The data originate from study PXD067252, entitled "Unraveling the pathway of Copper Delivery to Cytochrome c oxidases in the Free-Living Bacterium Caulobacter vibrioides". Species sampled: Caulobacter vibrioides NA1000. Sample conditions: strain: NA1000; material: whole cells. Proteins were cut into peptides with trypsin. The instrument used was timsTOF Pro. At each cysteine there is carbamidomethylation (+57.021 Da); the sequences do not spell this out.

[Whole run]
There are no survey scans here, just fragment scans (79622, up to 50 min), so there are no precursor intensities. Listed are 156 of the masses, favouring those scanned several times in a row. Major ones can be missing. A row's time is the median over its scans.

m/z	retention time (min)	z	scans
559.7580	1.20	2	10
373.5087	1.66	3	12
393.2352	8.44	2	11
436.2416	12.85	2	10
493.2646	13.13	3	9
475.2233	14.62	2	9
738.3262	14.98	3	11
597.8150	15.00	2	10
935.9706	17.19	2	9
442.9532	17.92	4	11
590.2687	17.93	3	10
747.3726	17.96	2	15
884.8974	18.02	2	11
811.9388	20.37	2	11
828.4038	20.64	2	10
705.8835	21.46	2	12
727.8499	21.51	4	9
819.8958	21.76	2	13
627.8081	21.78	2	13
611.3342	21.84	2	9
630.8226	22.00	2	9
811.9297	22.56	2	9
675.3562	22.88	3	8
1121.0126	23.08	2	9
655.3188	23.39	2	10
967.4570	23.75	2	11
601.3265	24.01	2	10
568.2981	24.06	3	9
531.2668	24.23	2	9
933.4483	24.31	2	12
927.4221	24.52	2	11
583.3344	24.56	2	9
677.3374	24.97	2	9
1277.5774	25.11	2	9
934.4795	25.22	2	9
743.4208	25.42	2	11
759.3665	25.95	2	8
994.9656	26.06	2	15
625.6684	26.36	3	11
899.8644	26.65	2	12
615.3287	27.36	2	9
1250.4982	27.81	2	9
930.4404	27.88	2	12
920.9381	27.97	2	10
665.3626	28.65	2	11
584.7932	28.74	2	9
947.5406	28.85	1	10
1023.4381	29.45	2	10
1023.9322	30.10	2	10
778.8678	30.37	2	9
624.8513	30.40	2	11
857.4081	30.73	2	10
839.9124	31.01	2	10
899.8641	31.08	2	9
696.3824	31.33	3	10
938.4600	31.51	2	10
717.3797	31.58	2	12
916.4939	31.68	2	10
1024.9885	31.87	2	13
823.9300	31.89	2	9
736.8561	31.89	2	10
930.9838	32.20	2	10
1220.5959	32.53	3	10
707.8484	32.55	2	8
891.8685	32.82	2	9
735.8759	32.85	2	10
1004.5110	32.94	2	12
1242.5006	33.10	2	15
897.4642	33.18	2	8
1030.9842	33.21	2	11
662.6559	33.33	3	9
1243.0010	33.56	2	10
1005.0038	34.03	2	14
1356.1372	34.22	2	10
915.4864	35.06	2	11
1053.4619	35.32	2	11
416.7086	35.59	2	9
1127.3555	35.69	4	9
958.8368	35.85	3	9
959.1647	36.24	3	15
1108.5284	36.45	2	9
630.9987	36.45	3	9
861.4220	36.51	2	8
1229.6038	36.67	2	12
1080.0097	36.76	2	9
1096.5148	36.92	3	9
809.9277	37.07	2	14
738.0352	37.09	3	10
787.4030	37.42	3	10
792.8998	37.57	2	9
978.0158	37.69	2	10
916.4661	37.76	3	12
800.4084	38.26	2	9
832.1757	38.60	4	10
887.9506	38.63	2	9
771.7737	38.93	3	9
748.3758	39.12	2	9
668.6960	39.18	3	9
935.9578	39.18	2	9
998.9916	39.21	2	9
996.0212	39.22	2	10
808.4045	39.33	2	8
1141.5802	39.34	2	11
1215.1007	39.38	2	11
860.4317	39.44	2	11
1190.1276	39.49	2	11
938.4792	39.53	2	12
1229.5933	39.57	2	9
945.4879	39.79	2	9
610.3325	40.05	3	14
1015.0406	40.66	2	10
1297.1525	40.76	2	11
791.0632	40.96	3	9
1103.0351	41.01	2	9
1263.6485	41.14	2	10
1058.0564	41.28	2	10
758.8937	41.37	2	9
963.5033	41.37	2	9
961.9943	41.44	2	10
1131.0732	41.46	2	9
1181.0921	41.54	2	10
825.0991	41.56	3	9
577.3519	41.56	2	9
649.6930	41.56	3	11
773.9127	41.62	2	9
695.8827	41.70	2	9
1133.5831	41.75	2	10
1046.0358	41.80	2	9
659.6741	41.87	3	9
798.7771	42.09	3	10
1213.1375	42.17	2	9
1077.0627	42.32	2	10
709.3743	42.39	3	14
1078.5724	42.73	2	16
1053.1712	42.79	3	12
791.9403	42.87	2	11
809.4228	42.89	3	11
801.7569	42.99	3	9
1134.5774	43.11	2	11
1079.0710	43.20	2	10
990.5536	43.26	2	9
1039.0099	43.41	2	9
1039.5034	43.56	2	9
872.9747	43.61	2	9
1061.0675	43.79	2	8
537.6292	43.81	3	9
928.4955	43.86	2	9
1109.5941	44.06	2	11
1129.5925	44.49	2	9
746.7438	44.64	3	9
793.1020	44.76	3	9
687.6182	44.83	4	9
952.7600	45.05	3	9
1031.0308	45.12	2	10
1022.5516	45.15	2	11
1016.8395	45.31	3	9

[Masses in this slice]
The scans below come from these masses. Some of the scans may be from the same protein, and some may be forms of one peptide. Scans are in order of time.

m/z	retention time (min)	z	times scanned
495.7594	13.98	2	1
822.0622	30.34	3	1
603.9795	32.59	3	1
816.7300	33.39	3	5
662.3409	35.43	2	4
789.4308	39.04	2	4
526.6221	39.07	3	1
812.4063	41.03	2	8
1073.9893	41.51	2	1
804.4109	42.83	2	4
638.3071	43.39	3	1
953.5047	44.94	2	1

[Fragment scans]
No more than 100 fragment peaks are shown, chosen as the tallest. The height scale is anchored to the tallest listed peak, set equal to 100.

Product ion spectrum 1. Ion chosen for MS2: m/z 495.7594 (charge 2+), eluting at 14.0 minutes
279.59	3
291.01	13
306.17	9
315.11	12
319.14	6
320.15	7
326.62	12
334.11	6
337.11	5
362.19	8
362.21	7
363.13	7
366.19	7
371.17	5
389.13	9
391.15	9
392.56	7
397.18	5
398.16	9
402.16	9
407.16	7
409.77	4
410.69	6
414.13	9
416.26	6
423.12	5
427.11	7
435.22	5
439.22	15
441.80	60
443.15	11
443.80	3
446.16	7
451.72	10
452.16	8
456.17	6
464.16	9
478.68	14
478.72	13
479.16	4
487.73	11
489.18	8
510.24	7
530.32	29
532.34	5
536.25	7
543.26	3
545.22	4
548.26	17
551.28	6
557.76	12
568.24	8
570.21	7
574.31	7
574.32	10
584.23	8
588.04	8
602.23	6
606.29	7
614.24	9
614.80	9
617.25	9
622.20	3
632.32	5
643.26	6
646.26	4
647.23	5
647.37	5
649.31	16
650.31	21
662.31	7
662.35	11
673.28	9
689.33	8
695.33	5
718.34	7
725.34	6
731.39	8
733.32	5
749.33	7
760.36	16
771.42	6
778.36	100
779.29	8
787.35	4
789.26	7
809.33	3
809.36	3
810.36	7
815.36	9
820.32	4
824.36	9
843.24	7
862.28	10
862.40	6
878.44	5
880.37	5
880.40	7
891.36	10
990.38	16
Labelled peaks:
y(4) 362.21
y(9)^2+ 439.22
y(6) 548.26
y(7) 649.31
y(8)-18 760.36
y(8) 778.36
Peptide candidates: {"LVETGEGASK": "99%"}

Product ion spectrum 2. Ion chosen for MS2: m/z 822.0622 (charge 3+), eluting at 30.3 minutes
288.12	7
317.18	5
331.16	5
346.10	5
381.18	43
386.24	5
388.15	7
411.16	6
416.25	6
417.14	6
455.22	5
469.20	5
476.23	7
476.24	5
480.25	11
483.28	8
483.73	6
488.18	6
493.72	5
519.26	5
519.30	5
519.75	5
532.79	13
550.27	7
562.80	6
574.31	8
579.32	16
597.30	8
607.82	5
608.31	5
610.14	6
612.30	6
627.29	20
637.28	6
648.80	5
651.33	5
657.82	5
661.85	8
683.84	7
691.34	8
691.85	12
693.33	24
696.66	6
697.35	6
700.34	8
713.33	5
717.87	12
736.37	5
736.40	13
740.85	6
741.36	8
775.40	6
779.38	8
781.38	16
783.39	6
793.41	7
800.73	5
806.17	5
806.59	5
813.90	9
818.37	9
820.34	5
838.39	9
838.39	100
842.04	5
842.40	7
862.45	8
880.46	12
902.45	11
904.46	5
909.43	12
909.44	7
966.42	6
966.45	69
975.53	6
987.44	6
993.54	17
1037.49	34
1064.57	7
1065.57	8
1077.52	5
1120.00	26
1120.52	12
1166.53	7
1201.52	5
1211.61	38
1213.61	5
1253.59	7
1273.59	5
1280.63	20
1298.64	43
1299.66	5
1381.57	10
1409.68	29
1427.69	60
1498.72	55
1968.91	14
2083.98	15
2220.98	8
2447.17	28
Labelled peaks:
int(SEA) 288.12
y(3)-64 317.18
y(3) 381.18
y(4)-64 416.25
y(9)^2+ 455.22
y(4) 480.25
y(10)^2+ 483.73
y(11)^2+ 519.26
y(11)^2+ iso1 519.75
b(11)^2+ 532.79
y(5) 579.32
b(12)-18^2+ 597.30
y(13)^2+ 627.29
b(7) 736.40
b(15)-18^2+ 740.85
b(15)-18^2+ iso1 741.36
b(8)-18 775.40
y(7) 781.38
b(8) 793.41
precursor-64^3+ 800.73
b(17)^2+ 813.90
y(8) 838.39
b(18)^2+ 842.40
b(9)-18 862.45
b(9) 880.46
y(9) 909.44
y(10) 966.45
b(10)-18 975.53
b(10) 993.54
y(11) 1037.49
b(11) 1064.57
b(11) iso1 1065.57
y(12) 1166.53
b(12) 1211.61
y(13) 1253.59
b(13)-18 1280.63
b(13) 1298.64
b(14)-18 1409.68
b(14) 1427.69
b(15) 1498.72
b(22) 2083.98
y(23)-17 2220.98
Peptide candidates: {"LISGEHVGSLAM[Oxidation]SEAGAGSDVVSM[Oxidation]K": "99%"}

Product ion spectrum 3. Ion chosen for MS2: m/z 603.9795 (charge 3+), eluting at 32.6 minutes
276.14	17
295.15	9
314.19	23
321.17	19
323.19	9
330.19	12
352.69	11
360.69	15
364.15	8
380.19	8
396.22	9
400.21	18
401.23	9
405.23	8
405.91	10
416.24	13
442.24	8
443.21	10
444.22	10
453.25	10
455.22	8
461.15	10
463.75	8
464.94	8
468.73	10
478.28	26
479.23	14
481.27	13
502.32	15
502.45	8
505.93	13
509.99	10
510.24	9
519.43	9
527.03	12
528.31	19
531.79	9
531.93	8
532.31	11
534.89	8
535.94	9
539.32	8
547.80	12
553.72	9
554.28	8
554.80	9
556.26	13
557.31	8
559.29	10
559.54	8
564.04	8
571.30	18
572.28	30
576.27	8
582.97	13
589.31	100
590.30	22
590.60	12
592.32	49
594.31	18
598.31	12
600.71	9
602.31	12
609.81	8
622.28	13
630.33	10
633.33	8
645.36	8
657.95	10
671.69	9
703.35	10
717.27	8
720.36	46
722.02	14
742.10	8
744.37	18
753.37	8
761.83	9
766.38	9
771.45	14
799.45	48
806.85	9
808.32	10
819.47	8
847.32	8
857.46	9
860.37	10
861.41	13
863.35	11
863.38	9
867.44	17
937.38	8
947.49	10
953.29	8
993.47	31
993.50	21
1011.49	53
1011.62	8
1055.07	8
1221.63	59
Labelled peaks:
b(5)^2+ 295.15
y(6)^2+ 360.69
int(GQPI) 396.22
b(4)-17 444.22
b(9)-17^2+ 463.75
y(8)-18^2+ 468.73
y(4) 479.23
y(5)-64 528.31
y(10)-17^2+ 554.28
b(5)-18 571.30
b(5)-17 572.28
b(5) 589.31
y(5) 592.32
precursor-17^3+ 598.31
y(11)-18^2+ 602.31
b(11)^2+ 609.81
int(PIGSFQ) 630.33
y(6)-17 703.35
y(6) 720.36
a(7) 771.45
b(7) 799.45
y(7) 867.44
y(9)-64 947.49
y(9)-18 993.47
y(9) 1011.49
y(11) 1221.63
Peptide candidates: {"KQFGQPIGSFQLM[Oxidation]QGK": "90%"}

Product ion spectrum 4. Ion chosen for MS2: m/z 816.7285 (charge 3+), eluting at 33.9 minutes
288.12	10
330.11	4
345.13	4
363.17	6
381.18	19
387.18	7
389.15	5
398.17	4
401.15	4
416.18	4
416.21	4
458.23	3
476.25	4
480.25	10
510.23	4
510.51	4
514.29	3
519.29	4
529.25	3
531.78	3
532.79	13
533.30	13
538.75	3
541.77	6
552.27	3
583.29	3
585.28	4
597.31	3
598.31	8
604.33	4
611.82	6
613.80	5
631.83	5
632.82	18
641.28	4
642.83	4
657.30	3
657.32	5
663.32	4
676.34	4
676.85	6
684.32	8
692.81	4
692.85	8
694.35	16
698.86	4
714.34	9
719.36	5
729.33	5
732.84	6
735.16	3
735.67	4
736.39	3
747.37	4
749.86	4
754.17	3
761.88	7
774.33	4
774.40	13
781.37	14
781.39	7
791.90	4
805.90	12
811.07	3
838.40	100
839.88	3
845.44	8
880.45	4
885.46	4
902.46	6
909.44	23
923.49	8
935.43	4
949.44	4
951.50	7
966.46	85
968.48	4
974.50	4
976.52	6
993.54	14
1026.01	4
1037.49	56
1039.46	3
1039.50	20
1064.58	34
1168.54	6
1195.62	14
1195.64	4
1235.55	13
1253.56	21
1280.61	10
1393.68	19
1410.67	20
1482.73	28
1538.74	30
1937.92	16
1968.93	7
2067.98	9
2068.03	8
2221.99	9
Compared with scan 2, the neutral mass is about 16.00 Da lighter. Recurring here: that scan's y(3), y(4), y(7), y(8), y(9), y(10), y(11) and y(13). Moved by the same mass, divided by the ion's charge: scan 2's b(12) to 1195.62, b(15) to 1482.73, b(17)^2+ to 805.90, b(22) to 2067.98.
Labelled peaks:
y(3)-18 363.17
y(3) 381.18
y(4) 480.25
b(11)^2+ 532.79
b(12)^2+ 598.31
b(13)-18^2+ 632.82
y(6)-18 676.34
y(14)^2+ 692.81
y(6) 694.35
b(7) 736.39
y(8)-64 774.40
y(7) 781.37
b(17)^2+ 805.90
y(8) 838.40
y(9)-64 845.44
b(9) 880.45
y(10)-64 902.46
y(9) 909.44
b(20)^2+ 935.43
y(10)-17 949.44
y(10) 966.46
b(10) 993.54
y(11) 1037.49
b(11) 1064.58
b(12) 1195.62
y(13)-18 1235.55
y(13) 1253.56
b(14)-18 1393.68
b(15) 1482.73
b(21) 1968.93
b(22) 2067.98
y(23) 2221.99
Peptide candidates: {"LISGEHVGSLAMSEAGAGSDVVSM[Oxidation]K": "99%"}

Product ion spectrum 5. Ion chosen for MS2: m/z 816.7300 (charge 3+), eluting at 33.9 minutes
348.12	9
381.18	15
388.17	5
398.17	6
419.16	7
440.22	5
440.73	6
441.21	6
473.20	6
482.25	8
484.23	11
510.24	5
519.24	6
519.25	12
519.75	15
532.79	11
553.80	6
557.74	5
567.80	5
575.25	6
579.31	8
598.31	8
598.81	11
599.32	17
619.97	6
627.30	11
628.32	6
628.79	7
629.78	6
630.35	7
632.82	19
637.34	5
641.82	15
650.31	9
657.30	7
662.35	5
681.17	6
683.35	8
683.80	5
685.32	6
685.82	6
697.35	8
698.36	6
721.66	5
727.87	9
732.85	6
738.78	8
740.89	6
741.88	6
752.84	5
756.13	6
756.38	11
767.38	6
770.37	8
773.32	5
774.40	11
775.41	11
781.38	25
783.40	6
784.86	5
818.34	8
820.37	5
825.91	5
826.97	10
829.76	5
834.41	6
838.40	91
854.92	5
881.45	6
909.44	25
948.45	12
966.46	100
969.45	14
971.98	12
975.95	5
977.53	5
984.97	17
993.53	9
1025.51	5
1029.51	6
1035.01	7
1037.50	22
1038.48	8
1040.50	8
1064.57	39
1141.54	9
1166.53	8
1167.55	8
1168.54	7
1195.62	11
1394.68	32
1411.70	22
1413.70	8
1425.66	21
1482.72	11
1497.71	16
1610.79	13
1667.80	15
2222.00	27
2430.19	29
The same precursor as scan 4 and at about the same time. Shared peaks include scan 4's b(15), y(3), y(7), y(8), y(9), y(10), y(11) and y(23).
Labelled peaks:
y(3) 381.18
b(9)^2+ 440.73
b(5)-18 482.25
y(11)-18^2+ 510.24
y(11)^2+ 519.25
b(11)^2+ 532.79
y(12)-17^2+ 575.25
y(5) 579.31
b(12)^2+ 598.31
b(12)^2+ iso1 598.81
y(13)^2+ 627.30
b(13)-18^2+ 632.82
b(6) 637.34
b(13)^2+ 641.82
y(14)-18^2+ 683.80
b(14)-18^2+ 697.35
b(15)-18^2+ 732.85
b(15)^2+ 741.88
b(16)^2+ 770.37
y(8)-64 774.40
b(8)-18 775.41
y(7) 781.38
y(16)^2+ 784.86
y(8)-18 820.37
b(18)^2+ 834.41
y(8) 838.40
y(9) 909.44
y(10)-18 948.45
y(10) 966.46
b(21)-18^2+ 975.95
b(21)^2+ 984.97
b(10) 993.53
b(22)-18^2+ 1025.51
y(11) 1037.50
b(11) 1064.57
y(12) 1166.53
b(12) 1195.62
b(14) 1411.70
b(15) 1482.72
b(17) 1610.79
b(18) 1667.80
y(23) 2222.00
Peptide candidates: {"LISGEHVGSLAMSEAGAGSDVVSM[Oxidation]K": "99%"}

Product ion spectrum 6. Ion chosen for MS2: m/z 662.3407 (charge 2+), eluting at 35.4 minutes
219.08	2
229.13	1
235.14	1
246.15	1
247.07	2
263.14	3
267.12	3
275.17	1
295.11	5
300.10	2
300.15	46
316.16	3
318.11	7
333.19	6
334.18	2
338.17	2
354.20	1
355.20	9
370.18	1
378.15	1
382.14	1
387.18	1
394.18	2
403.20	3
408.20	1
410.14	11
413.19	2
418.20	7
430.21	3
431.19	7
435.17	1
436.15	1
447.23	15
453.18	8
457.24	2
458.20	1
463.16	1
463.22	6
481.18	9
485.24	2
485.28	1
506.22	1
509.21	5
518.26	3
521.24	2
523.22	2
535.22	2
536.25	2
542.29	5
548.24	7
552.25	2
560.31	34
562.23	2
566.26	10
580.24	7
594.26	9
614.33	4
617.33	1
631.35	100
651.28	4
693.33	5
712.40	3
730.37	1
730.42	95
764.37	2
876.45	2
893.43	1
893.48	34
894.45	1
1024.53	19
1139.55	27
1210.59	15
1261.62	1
Labelled peaks:
int(DM-28) 219.08
y(2)-17 229.13
int(YV-28) 235.14
y(2) 246.15
int(DM) 247.07
int(YV) 263.14
int(MY-28) 267.12
int(MY) 295.11
b(3) 300.15
y(3)-17 316.16
int(ADM) 318.11
y(3) 333.19
int(YVA) 334.18
int(MYV) 394.18
a(4) 403.20
int(DMY) 410.14
b(4)-18 413.19
y(4)-17 430.21
b(4) 431.19
y(4) 447.23
int(ADMY) 481.18
int(DMYV) 509.21
y(5) 560.31
a(5) 566.26
b(5) 594.26
y(6)-17 614.33
y(6) 631.35
b(6) 693.33
y(7)-18 712.40
y(7) 730.42
b(7) 764.37
y(8)-17 876.45
y(8) 893.48
y(9) 1024.53
y(10) 1139.55
y(11) 1210.59
Peptide candidates: {"IADMYVALNSAR": "99%"}

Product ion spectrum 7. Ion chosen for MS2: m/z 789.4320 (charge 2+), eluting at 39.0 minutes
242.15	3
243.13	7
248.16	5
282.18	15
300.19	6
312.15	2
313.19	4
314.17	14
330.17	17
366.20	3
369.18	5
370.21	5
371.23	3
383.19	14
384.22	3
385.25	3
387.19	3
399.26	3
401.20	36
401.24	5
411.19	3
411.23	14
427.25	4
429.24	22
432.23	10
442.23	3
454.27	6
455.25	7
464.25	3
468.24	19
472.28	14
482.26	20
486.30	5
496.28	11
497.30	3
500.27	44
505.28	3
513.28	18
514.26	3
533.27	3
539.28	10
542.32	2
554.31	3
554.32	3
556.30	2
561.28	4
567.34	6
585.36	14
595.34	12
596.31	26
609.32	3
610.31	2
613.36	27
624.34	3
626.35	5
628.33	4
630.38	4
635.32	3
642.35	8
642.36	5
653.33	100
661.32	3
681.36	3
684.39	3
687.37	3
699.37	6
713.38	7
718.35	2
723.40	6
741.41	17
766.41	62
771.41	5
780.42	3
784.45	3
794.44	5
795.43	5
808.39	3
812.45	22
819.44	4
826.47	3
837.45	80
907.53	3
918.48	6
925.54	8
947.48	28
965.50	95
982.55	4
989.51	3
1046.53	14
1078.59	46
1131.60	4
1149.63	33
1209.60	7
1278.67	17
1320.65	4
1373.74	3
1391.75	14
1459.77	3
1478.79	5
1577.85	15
Labelled peaks:
int(IQ) 242.15
int(LE) 243.13
y(2) 248.16
b(3)-18 282.18
b(3) 300.19
int(SLE-18) 312.15
int(AIQ) 313.19
int(LEA) 314.17
int(SLE) 330.17
int(QALG) 370.21
int(AIQA) 384.22
int(SLEA) 401.20
a(4) 401.24
y(3) 411.23
int(LEAI) 427.25
b(4) 429.24
int(EAIQ) 442.23
y(4) 468.24
a(5) 472.28
b(5)-18 482.26
b(5) 500.27
y(5) 539.28
a(6) 585.36
b(6)-18 595.34
y(6) 596.31
b(6) 613.36
y(7)-18 635.32
y(7) 653.33
b(7)-18 723.40
b(7) 741.41
y(8) 766.41
precursor-18^2+ 780.42
a(8) 784.45
b(8)-18 794.44
b(8)-17 795.43
b(8) 812.45
y(9)-18 819.44
y(9) 837.45
b(9)-18 907.53
b(9) 925.54
y(10) 965.50
b(10) 982.55
y(11) 1078.59
y(12) 1149.63
y(13) 1278.67
y(14)-18 1373.74
y(14) 1391.75
y(15) 1478.79
precursor 1577.85
Peptide candidates: {"VSLEAIQALGGAGYTK": "99%"}

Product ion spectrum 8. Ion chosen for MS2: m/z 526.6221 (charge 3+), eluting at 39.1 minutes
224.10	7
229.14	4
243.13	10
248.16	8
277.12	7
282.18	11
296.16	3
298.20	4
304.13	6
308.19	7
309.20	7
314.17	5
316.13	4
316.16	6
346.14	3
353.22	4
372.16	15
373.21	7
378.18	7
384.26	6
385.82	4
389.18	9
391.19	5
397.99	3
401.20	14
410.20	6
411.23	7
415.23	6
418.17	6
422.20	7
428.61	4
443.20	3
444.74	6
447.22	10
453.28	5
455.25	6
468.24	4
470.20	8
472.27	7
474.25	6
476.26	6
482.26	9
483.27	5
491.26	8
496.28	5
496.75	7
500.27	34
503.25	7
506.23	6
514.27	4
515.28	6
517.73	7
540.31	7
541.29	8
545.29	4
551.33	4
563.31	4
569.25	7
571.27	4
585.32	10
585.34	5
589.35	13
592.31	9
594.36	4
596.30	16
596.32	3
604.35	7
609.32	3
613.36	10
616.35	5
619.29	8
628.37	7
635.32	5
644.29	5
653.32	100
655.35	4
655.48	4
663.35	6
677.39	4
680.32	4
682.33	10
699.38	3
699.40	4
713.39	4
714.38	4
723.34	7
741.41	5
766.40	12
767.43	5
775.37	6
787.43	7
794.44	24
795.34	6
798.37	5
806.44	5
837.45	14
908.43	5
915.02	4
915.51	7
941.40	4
The same neutral mass as scan 7, in a different charge state and at about the same time. The peaks in common include that scan's b(7), y(2), y(3), y(4), y(6), y(7), y(8) and y(9).
Labelled peaks:
y(2) 248.16
b(3)-18 282.18
int(LEA-18) 296.16
int(LEA) 314.17
int(SLEA) 401.20
y(3) 411.23
y(4) 468.24
a(5) 472.27
y(10)-18^2+ 474.25
b(5)-18 482.26
b(5) 500.27
y(6) 596.30
b(6) 613.36
y(7)-18 635.32
y(7) 653.32
b(7) 741.41
y(8) 766.40
b(8)-18 794.44
y(9) 837.45
Peptide candidates: {"VSLEAIQALGGAGYTK": "99%"}

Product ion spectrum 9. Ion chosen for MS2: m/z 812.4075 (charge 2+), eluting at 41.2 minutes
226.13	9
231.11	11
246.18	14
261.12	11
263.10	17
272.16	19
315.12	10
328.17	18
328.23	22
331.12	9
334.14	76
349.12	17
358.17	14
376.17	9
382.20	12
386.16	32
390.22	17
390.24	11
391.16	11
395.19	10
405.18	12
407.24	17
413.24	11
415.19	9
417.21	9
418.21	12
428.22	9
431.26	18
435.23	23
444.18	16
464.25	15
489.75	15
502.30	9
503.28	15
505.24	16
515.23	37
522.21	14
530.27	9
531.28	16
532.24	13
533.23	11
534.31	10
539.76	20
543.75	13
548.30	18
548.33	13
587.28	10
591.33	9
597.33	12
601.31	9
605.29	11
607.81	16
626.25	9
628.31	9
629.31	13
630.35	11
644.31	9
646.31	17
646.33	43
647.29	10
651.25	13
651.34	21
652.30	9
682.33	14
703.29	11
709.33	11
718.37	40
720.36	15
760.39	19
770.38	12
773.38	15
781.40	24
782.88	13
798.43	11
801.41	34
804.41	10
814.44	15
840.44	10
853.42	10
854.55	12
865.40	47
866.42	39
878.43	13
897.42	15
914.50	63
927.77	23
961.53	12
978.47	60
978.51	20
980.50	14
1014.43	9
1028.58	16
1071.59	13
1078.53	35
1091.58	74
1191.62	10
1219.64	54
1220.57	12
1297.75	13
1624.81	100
Labelled peaks:
y(2) 246.18
b(2) 263.10
b(3) 334.14
b(4) 405.18
y(4) 431.26
b(5)-18 444.18
y(9)^2+ 489.75
b(6)-18 515.23
b(6) 533.23
y(12)-18^2+ 601.31
b(7)-18 628.31
b(7) 646.33
y(7) 718.37
y(8)-64 801.41
y(8) 865.40
y(9)-64 914.50
y(9) 978.51
y(10) 1091.58
y(12) 1219.64
Peptide candidates: {"FDAAGAILM[Oxidation]ASENAVK": "99%"}

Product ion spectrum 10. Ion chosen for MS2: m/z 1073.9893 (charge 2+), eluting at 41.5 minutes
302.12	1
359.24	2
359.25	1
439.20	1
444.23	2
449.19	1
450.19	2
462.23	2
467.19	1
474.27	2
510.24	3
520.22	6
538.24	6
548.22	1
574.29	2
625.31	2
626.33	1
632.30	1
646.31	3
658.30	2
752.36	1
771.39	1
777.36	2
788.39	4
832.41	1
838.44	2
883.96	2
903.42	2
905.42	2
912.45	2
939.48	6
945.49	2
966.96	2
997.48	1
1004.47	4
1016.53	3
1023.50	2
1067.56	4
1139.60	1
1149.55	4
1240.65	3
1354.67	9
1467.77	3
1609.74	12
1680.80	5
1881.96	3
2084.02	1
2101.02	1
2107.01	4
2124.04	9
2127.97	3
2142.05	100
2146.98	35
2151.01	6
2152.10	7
Labelled peaks:
y(3) 359.24
b(4)-18 449.19
b(4) 467.19
y(4) 474.27
y(8) 832.41
y(17)-18^2+ 905.42
y(9) 945.49
y(10) 1016.53
y(15) 1609.74
Peptide candidates: {"SMTFAPSM[Oxidation]DFALGETADAIR": "90%"}

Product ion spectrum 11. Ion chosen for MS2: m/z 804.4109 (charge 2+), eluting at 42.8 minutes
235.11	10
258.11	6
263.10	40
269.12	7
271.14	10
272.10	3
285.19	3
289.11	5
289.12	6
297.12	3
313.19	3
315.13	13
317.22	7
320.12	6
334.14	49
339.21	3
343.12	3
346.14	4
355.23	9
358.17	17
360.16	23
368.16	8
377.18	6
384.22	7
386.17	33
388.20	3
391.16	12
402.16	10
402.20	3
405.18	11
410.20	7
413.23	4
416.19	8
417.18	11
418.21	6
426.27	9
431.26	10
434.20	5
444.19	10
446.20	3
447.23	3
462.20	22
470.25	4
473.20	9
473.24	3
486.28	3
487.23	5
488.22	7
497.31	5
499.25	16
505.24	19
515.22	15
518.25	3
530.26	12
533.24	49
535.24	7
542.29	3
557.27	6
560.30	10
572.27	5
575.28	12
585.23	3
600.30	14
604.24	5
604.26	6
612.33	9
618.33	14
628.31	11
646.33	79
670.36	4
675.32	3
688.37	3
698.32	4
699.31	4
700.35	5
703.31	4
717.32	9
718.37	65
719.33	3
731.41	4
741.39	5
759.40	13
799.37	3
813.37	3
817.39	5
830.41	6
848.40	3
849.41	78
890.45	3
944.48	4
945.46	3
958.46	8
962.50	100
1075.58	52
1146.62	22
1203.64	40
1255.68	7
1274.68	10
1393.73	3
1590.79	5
Against scan 9, this peptide measures about 15.99 Da lighter. Recurring here: that scan's b(2), b(3), b(4), b(6), y(4) and y(7). Moved by the same mass: that scan's y(8) to 849.41, y(9) to 962.50, y(10) to 1075.58, y(12) to 1203.64.
Labelled peaks:
a(2) 235.11
int(DAA) 258.11
b(2) 263.10
int(AAGA) 271.14
int(ENA-18) 297.12
int(AGAI) 313.19
int(ENA) 315.13
y(3) 317.22
b(3) 334.14
a(4) 377.18
int(ASEN) 402.16
b(4) 405.18
y(4) 431.26
b(5)-18 444.19
b(5) 462.20
y(9)-17^2+ 473.24
a(6) 505.24
b(6)-18 515.22
b(6) 533.24
y(5)-18 542.29
y(5) 560.30
b(7)-18 628.31
y(7) 718.37
a(8) 731.41
b(8)-18 741.39
b(8) 759.40
y(8) 849.41
b(9) 890.45
y(9)-18 944.48
y(9)-17 945.46
y(9) 962.50
y(10) 1075.58
y(11) 1146.62
y(12) 1203.64
y(13) 1274.68
Peptide candidates: {"FDAAGAILMASENAVK": "99%"}

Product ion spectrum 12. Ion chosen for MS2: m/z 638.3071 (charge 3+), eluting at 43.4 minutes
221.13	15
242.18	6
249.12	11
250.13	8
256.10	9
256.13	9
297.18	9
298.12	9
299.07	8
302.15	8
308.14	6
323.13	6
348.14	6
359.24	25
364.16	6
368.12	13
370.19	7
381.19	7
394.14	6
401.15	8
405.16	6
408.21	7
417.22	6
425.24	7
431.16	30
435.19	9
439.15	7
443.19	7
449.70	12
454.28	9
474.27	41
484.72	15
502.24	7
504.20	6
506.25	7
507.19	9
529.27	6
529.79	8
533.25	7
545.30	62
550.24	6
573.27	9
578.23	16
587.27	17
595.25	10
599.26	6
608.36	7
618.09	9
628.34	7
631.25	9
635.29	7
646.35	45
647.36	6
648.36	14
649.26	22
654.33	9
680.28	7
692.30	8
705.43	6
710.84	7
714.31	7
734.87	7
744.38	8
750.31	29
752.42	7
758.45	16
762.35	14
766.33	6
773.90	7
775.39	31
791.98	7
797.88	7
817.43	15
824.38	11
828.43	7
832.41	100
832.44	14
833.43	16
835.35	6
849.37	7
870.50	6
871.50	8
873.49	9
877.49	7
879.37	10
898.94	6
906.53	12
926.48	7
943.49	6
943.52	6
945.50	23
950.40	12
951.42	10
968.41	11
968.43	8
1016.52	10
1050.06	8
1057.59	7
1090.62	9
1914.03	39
Compared with scan 10, the neutral mass is about 234.06 Da lighter. Recurring here: scan 10's y(3), y(4), y(8), y(9) and y(10).
Labelled peaks:
a(2) 221.13
int(APS) 256.13
b(3)-18 302.15
y(3) 359.24
b(4) 417.22
int(PSMD) 431.16
y(4) 474.27
y(5) 545.30
int(PSMDF) 578.23
y(6)-18 628.34
b(6) 635.29
y(6) 646.35
int(PSMDFA) 649.26
b(7) 750.31
y(7) 775.39
y(16)-17^2+ 824.38
y(8) 832.41
b(8)-18 879.37
y(9) 945.50
b(9)-18 950.40
b(9) 968.43
y(10) 1016.52
Peptide candidates: {"TFAPSMDFALGETADAIR": "99%"}

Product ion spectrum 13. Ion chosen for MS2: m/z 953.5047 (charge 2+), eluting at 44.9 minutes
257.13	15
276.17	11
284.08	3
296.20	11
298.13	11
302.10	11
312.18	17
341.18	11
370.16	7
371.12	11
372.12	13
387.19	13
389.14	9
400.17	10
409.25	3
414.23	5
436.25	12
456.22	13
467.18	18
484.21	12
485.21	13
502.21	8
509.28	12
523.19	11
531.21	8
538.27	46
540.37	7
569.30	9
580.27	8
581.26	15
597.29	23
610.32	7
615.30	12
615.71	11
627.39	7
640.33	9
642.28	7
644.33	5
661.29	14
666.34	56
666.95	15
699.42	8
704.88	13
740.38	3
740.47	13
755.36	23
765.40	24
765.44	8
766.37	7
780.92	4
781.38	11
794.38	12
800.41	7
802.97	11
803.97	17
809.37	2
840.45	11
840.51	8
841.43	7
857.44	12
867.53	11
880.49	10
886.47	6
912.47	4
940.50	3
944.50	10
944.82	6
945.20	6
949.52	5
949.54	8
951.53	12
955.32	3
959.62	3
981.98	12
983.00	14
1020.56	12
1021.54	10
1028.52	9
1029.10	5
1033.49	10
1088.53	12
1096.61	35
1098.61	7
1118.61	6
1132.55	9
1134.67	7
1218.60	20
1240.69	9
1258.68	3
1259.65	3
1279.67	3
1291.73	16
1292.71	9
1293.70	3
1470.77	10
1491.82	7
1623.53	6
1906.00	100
Labelled peaks:
b(3)-18 284.08
b(3) 302.10
y(2) 312.18
b(5)-18 484.21
b(5) 502.21
y(4) 538.27
b(6)-18 597.29
b(6) 615.30
y(6) 666.34
b(8)-18 755.36
y(7) 765.40
y(16)^2+ 802.97
b(18)-18^2+ 857.44
b(9) 886.47
precursor-18^2+ 944.50
y(9) 949.52
y(10) 1020.56
b(11) 1028.52
b(13) 1240.69
b(14)-18 1279.67
y(13) 1291.73
y(15) 1491.82
precursor 1906.00
Peptide candidates: {"GEDLSIGTLAALVGAPEHR": "99%"}

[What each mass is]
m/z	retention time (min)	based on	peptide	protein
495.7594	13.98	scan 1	LVETGEGASK	AraC-family transcriptional regulator (A0A0H3CA73)
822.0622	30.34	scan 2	LISGEHVGSLAM[Oxidation]SEAGAGSDVVSM[Oxidation]K	Isovaleryl-CoA dehydrogenase, mitochondrial (A0A0H3C9D3)
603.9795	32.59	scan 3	KQFGQPIGSFQLM[Oxidation]QGK	Isovaleryl-CoA dehydrogenase, mitochondrial (A0A0H3C9D3)
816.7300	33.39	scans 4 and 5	LISGEHVGSLAMSEAGAGSDVVSM[Oxidation]K	Isovaleryl-CoA dehydrogenase, mitochondrial (A0A0H3C9D3)
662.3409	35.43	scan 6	IADMYVALNSAR	Isovaleryl-CoA dehydrogenase, mitochondrial (A0A0H3C9D3)
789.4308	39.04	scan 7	VSLEAIQALGGAGYTK	Isovaleryl-CoA dehydrogenase, mitochondrial (A0A0H3C9D3)
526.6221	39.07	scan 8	VSLEAIQALGGAGYTK	Isovaleryl-CoA dehydrogenase, mitochondrial (A0A0H3C9D3)
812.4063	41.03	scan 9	FDAAGAILM[Oxidation]ASENAVK	Isovaleryl-CoA dehydrogenase, mitochondrial (A0A0H3C9D3)
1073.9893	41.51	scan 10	SMTFAPSM[Oxidation]DFALGETADAIR	Isovaleryl-CoA dehydrogenase, mitochondrial (A0A0H3C9D3)
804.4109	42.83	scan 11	FDAAGAILMASENAVK	Isovaleryl-CoA dehydrogenase, mitochondrial (A0A0H3C9D3)
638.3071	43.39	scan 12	TFAPSMDFALGETADAIR	Isovaleryl-CoA dehydrogenase, mitochondrial (A0A0H3C9D3)
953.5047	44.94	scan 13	GEDLSIGTLAALVGAPEHR	AraC-family transcriptional regulator (A0A0H3CA73)

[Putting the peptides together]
- Scans 1 and 13: 2 peptides of AraC-family transcriptional regulator (CCNA_01744, A0A0H3CA73). These scans cover residues 255-273 and 356-365 of its 370 residues.
- Scans 2, 3, 4, 5, 6, 7, 8, 9, 10, 11 and 12: 7 peptides of Isovaleryl-CoA dehydrogenase, mitochondrial (CCNA_02254, A0A0H3C9D3). These scans cover residues 2-21, 122-146, 275-302 and 320-351 of its 386 residues.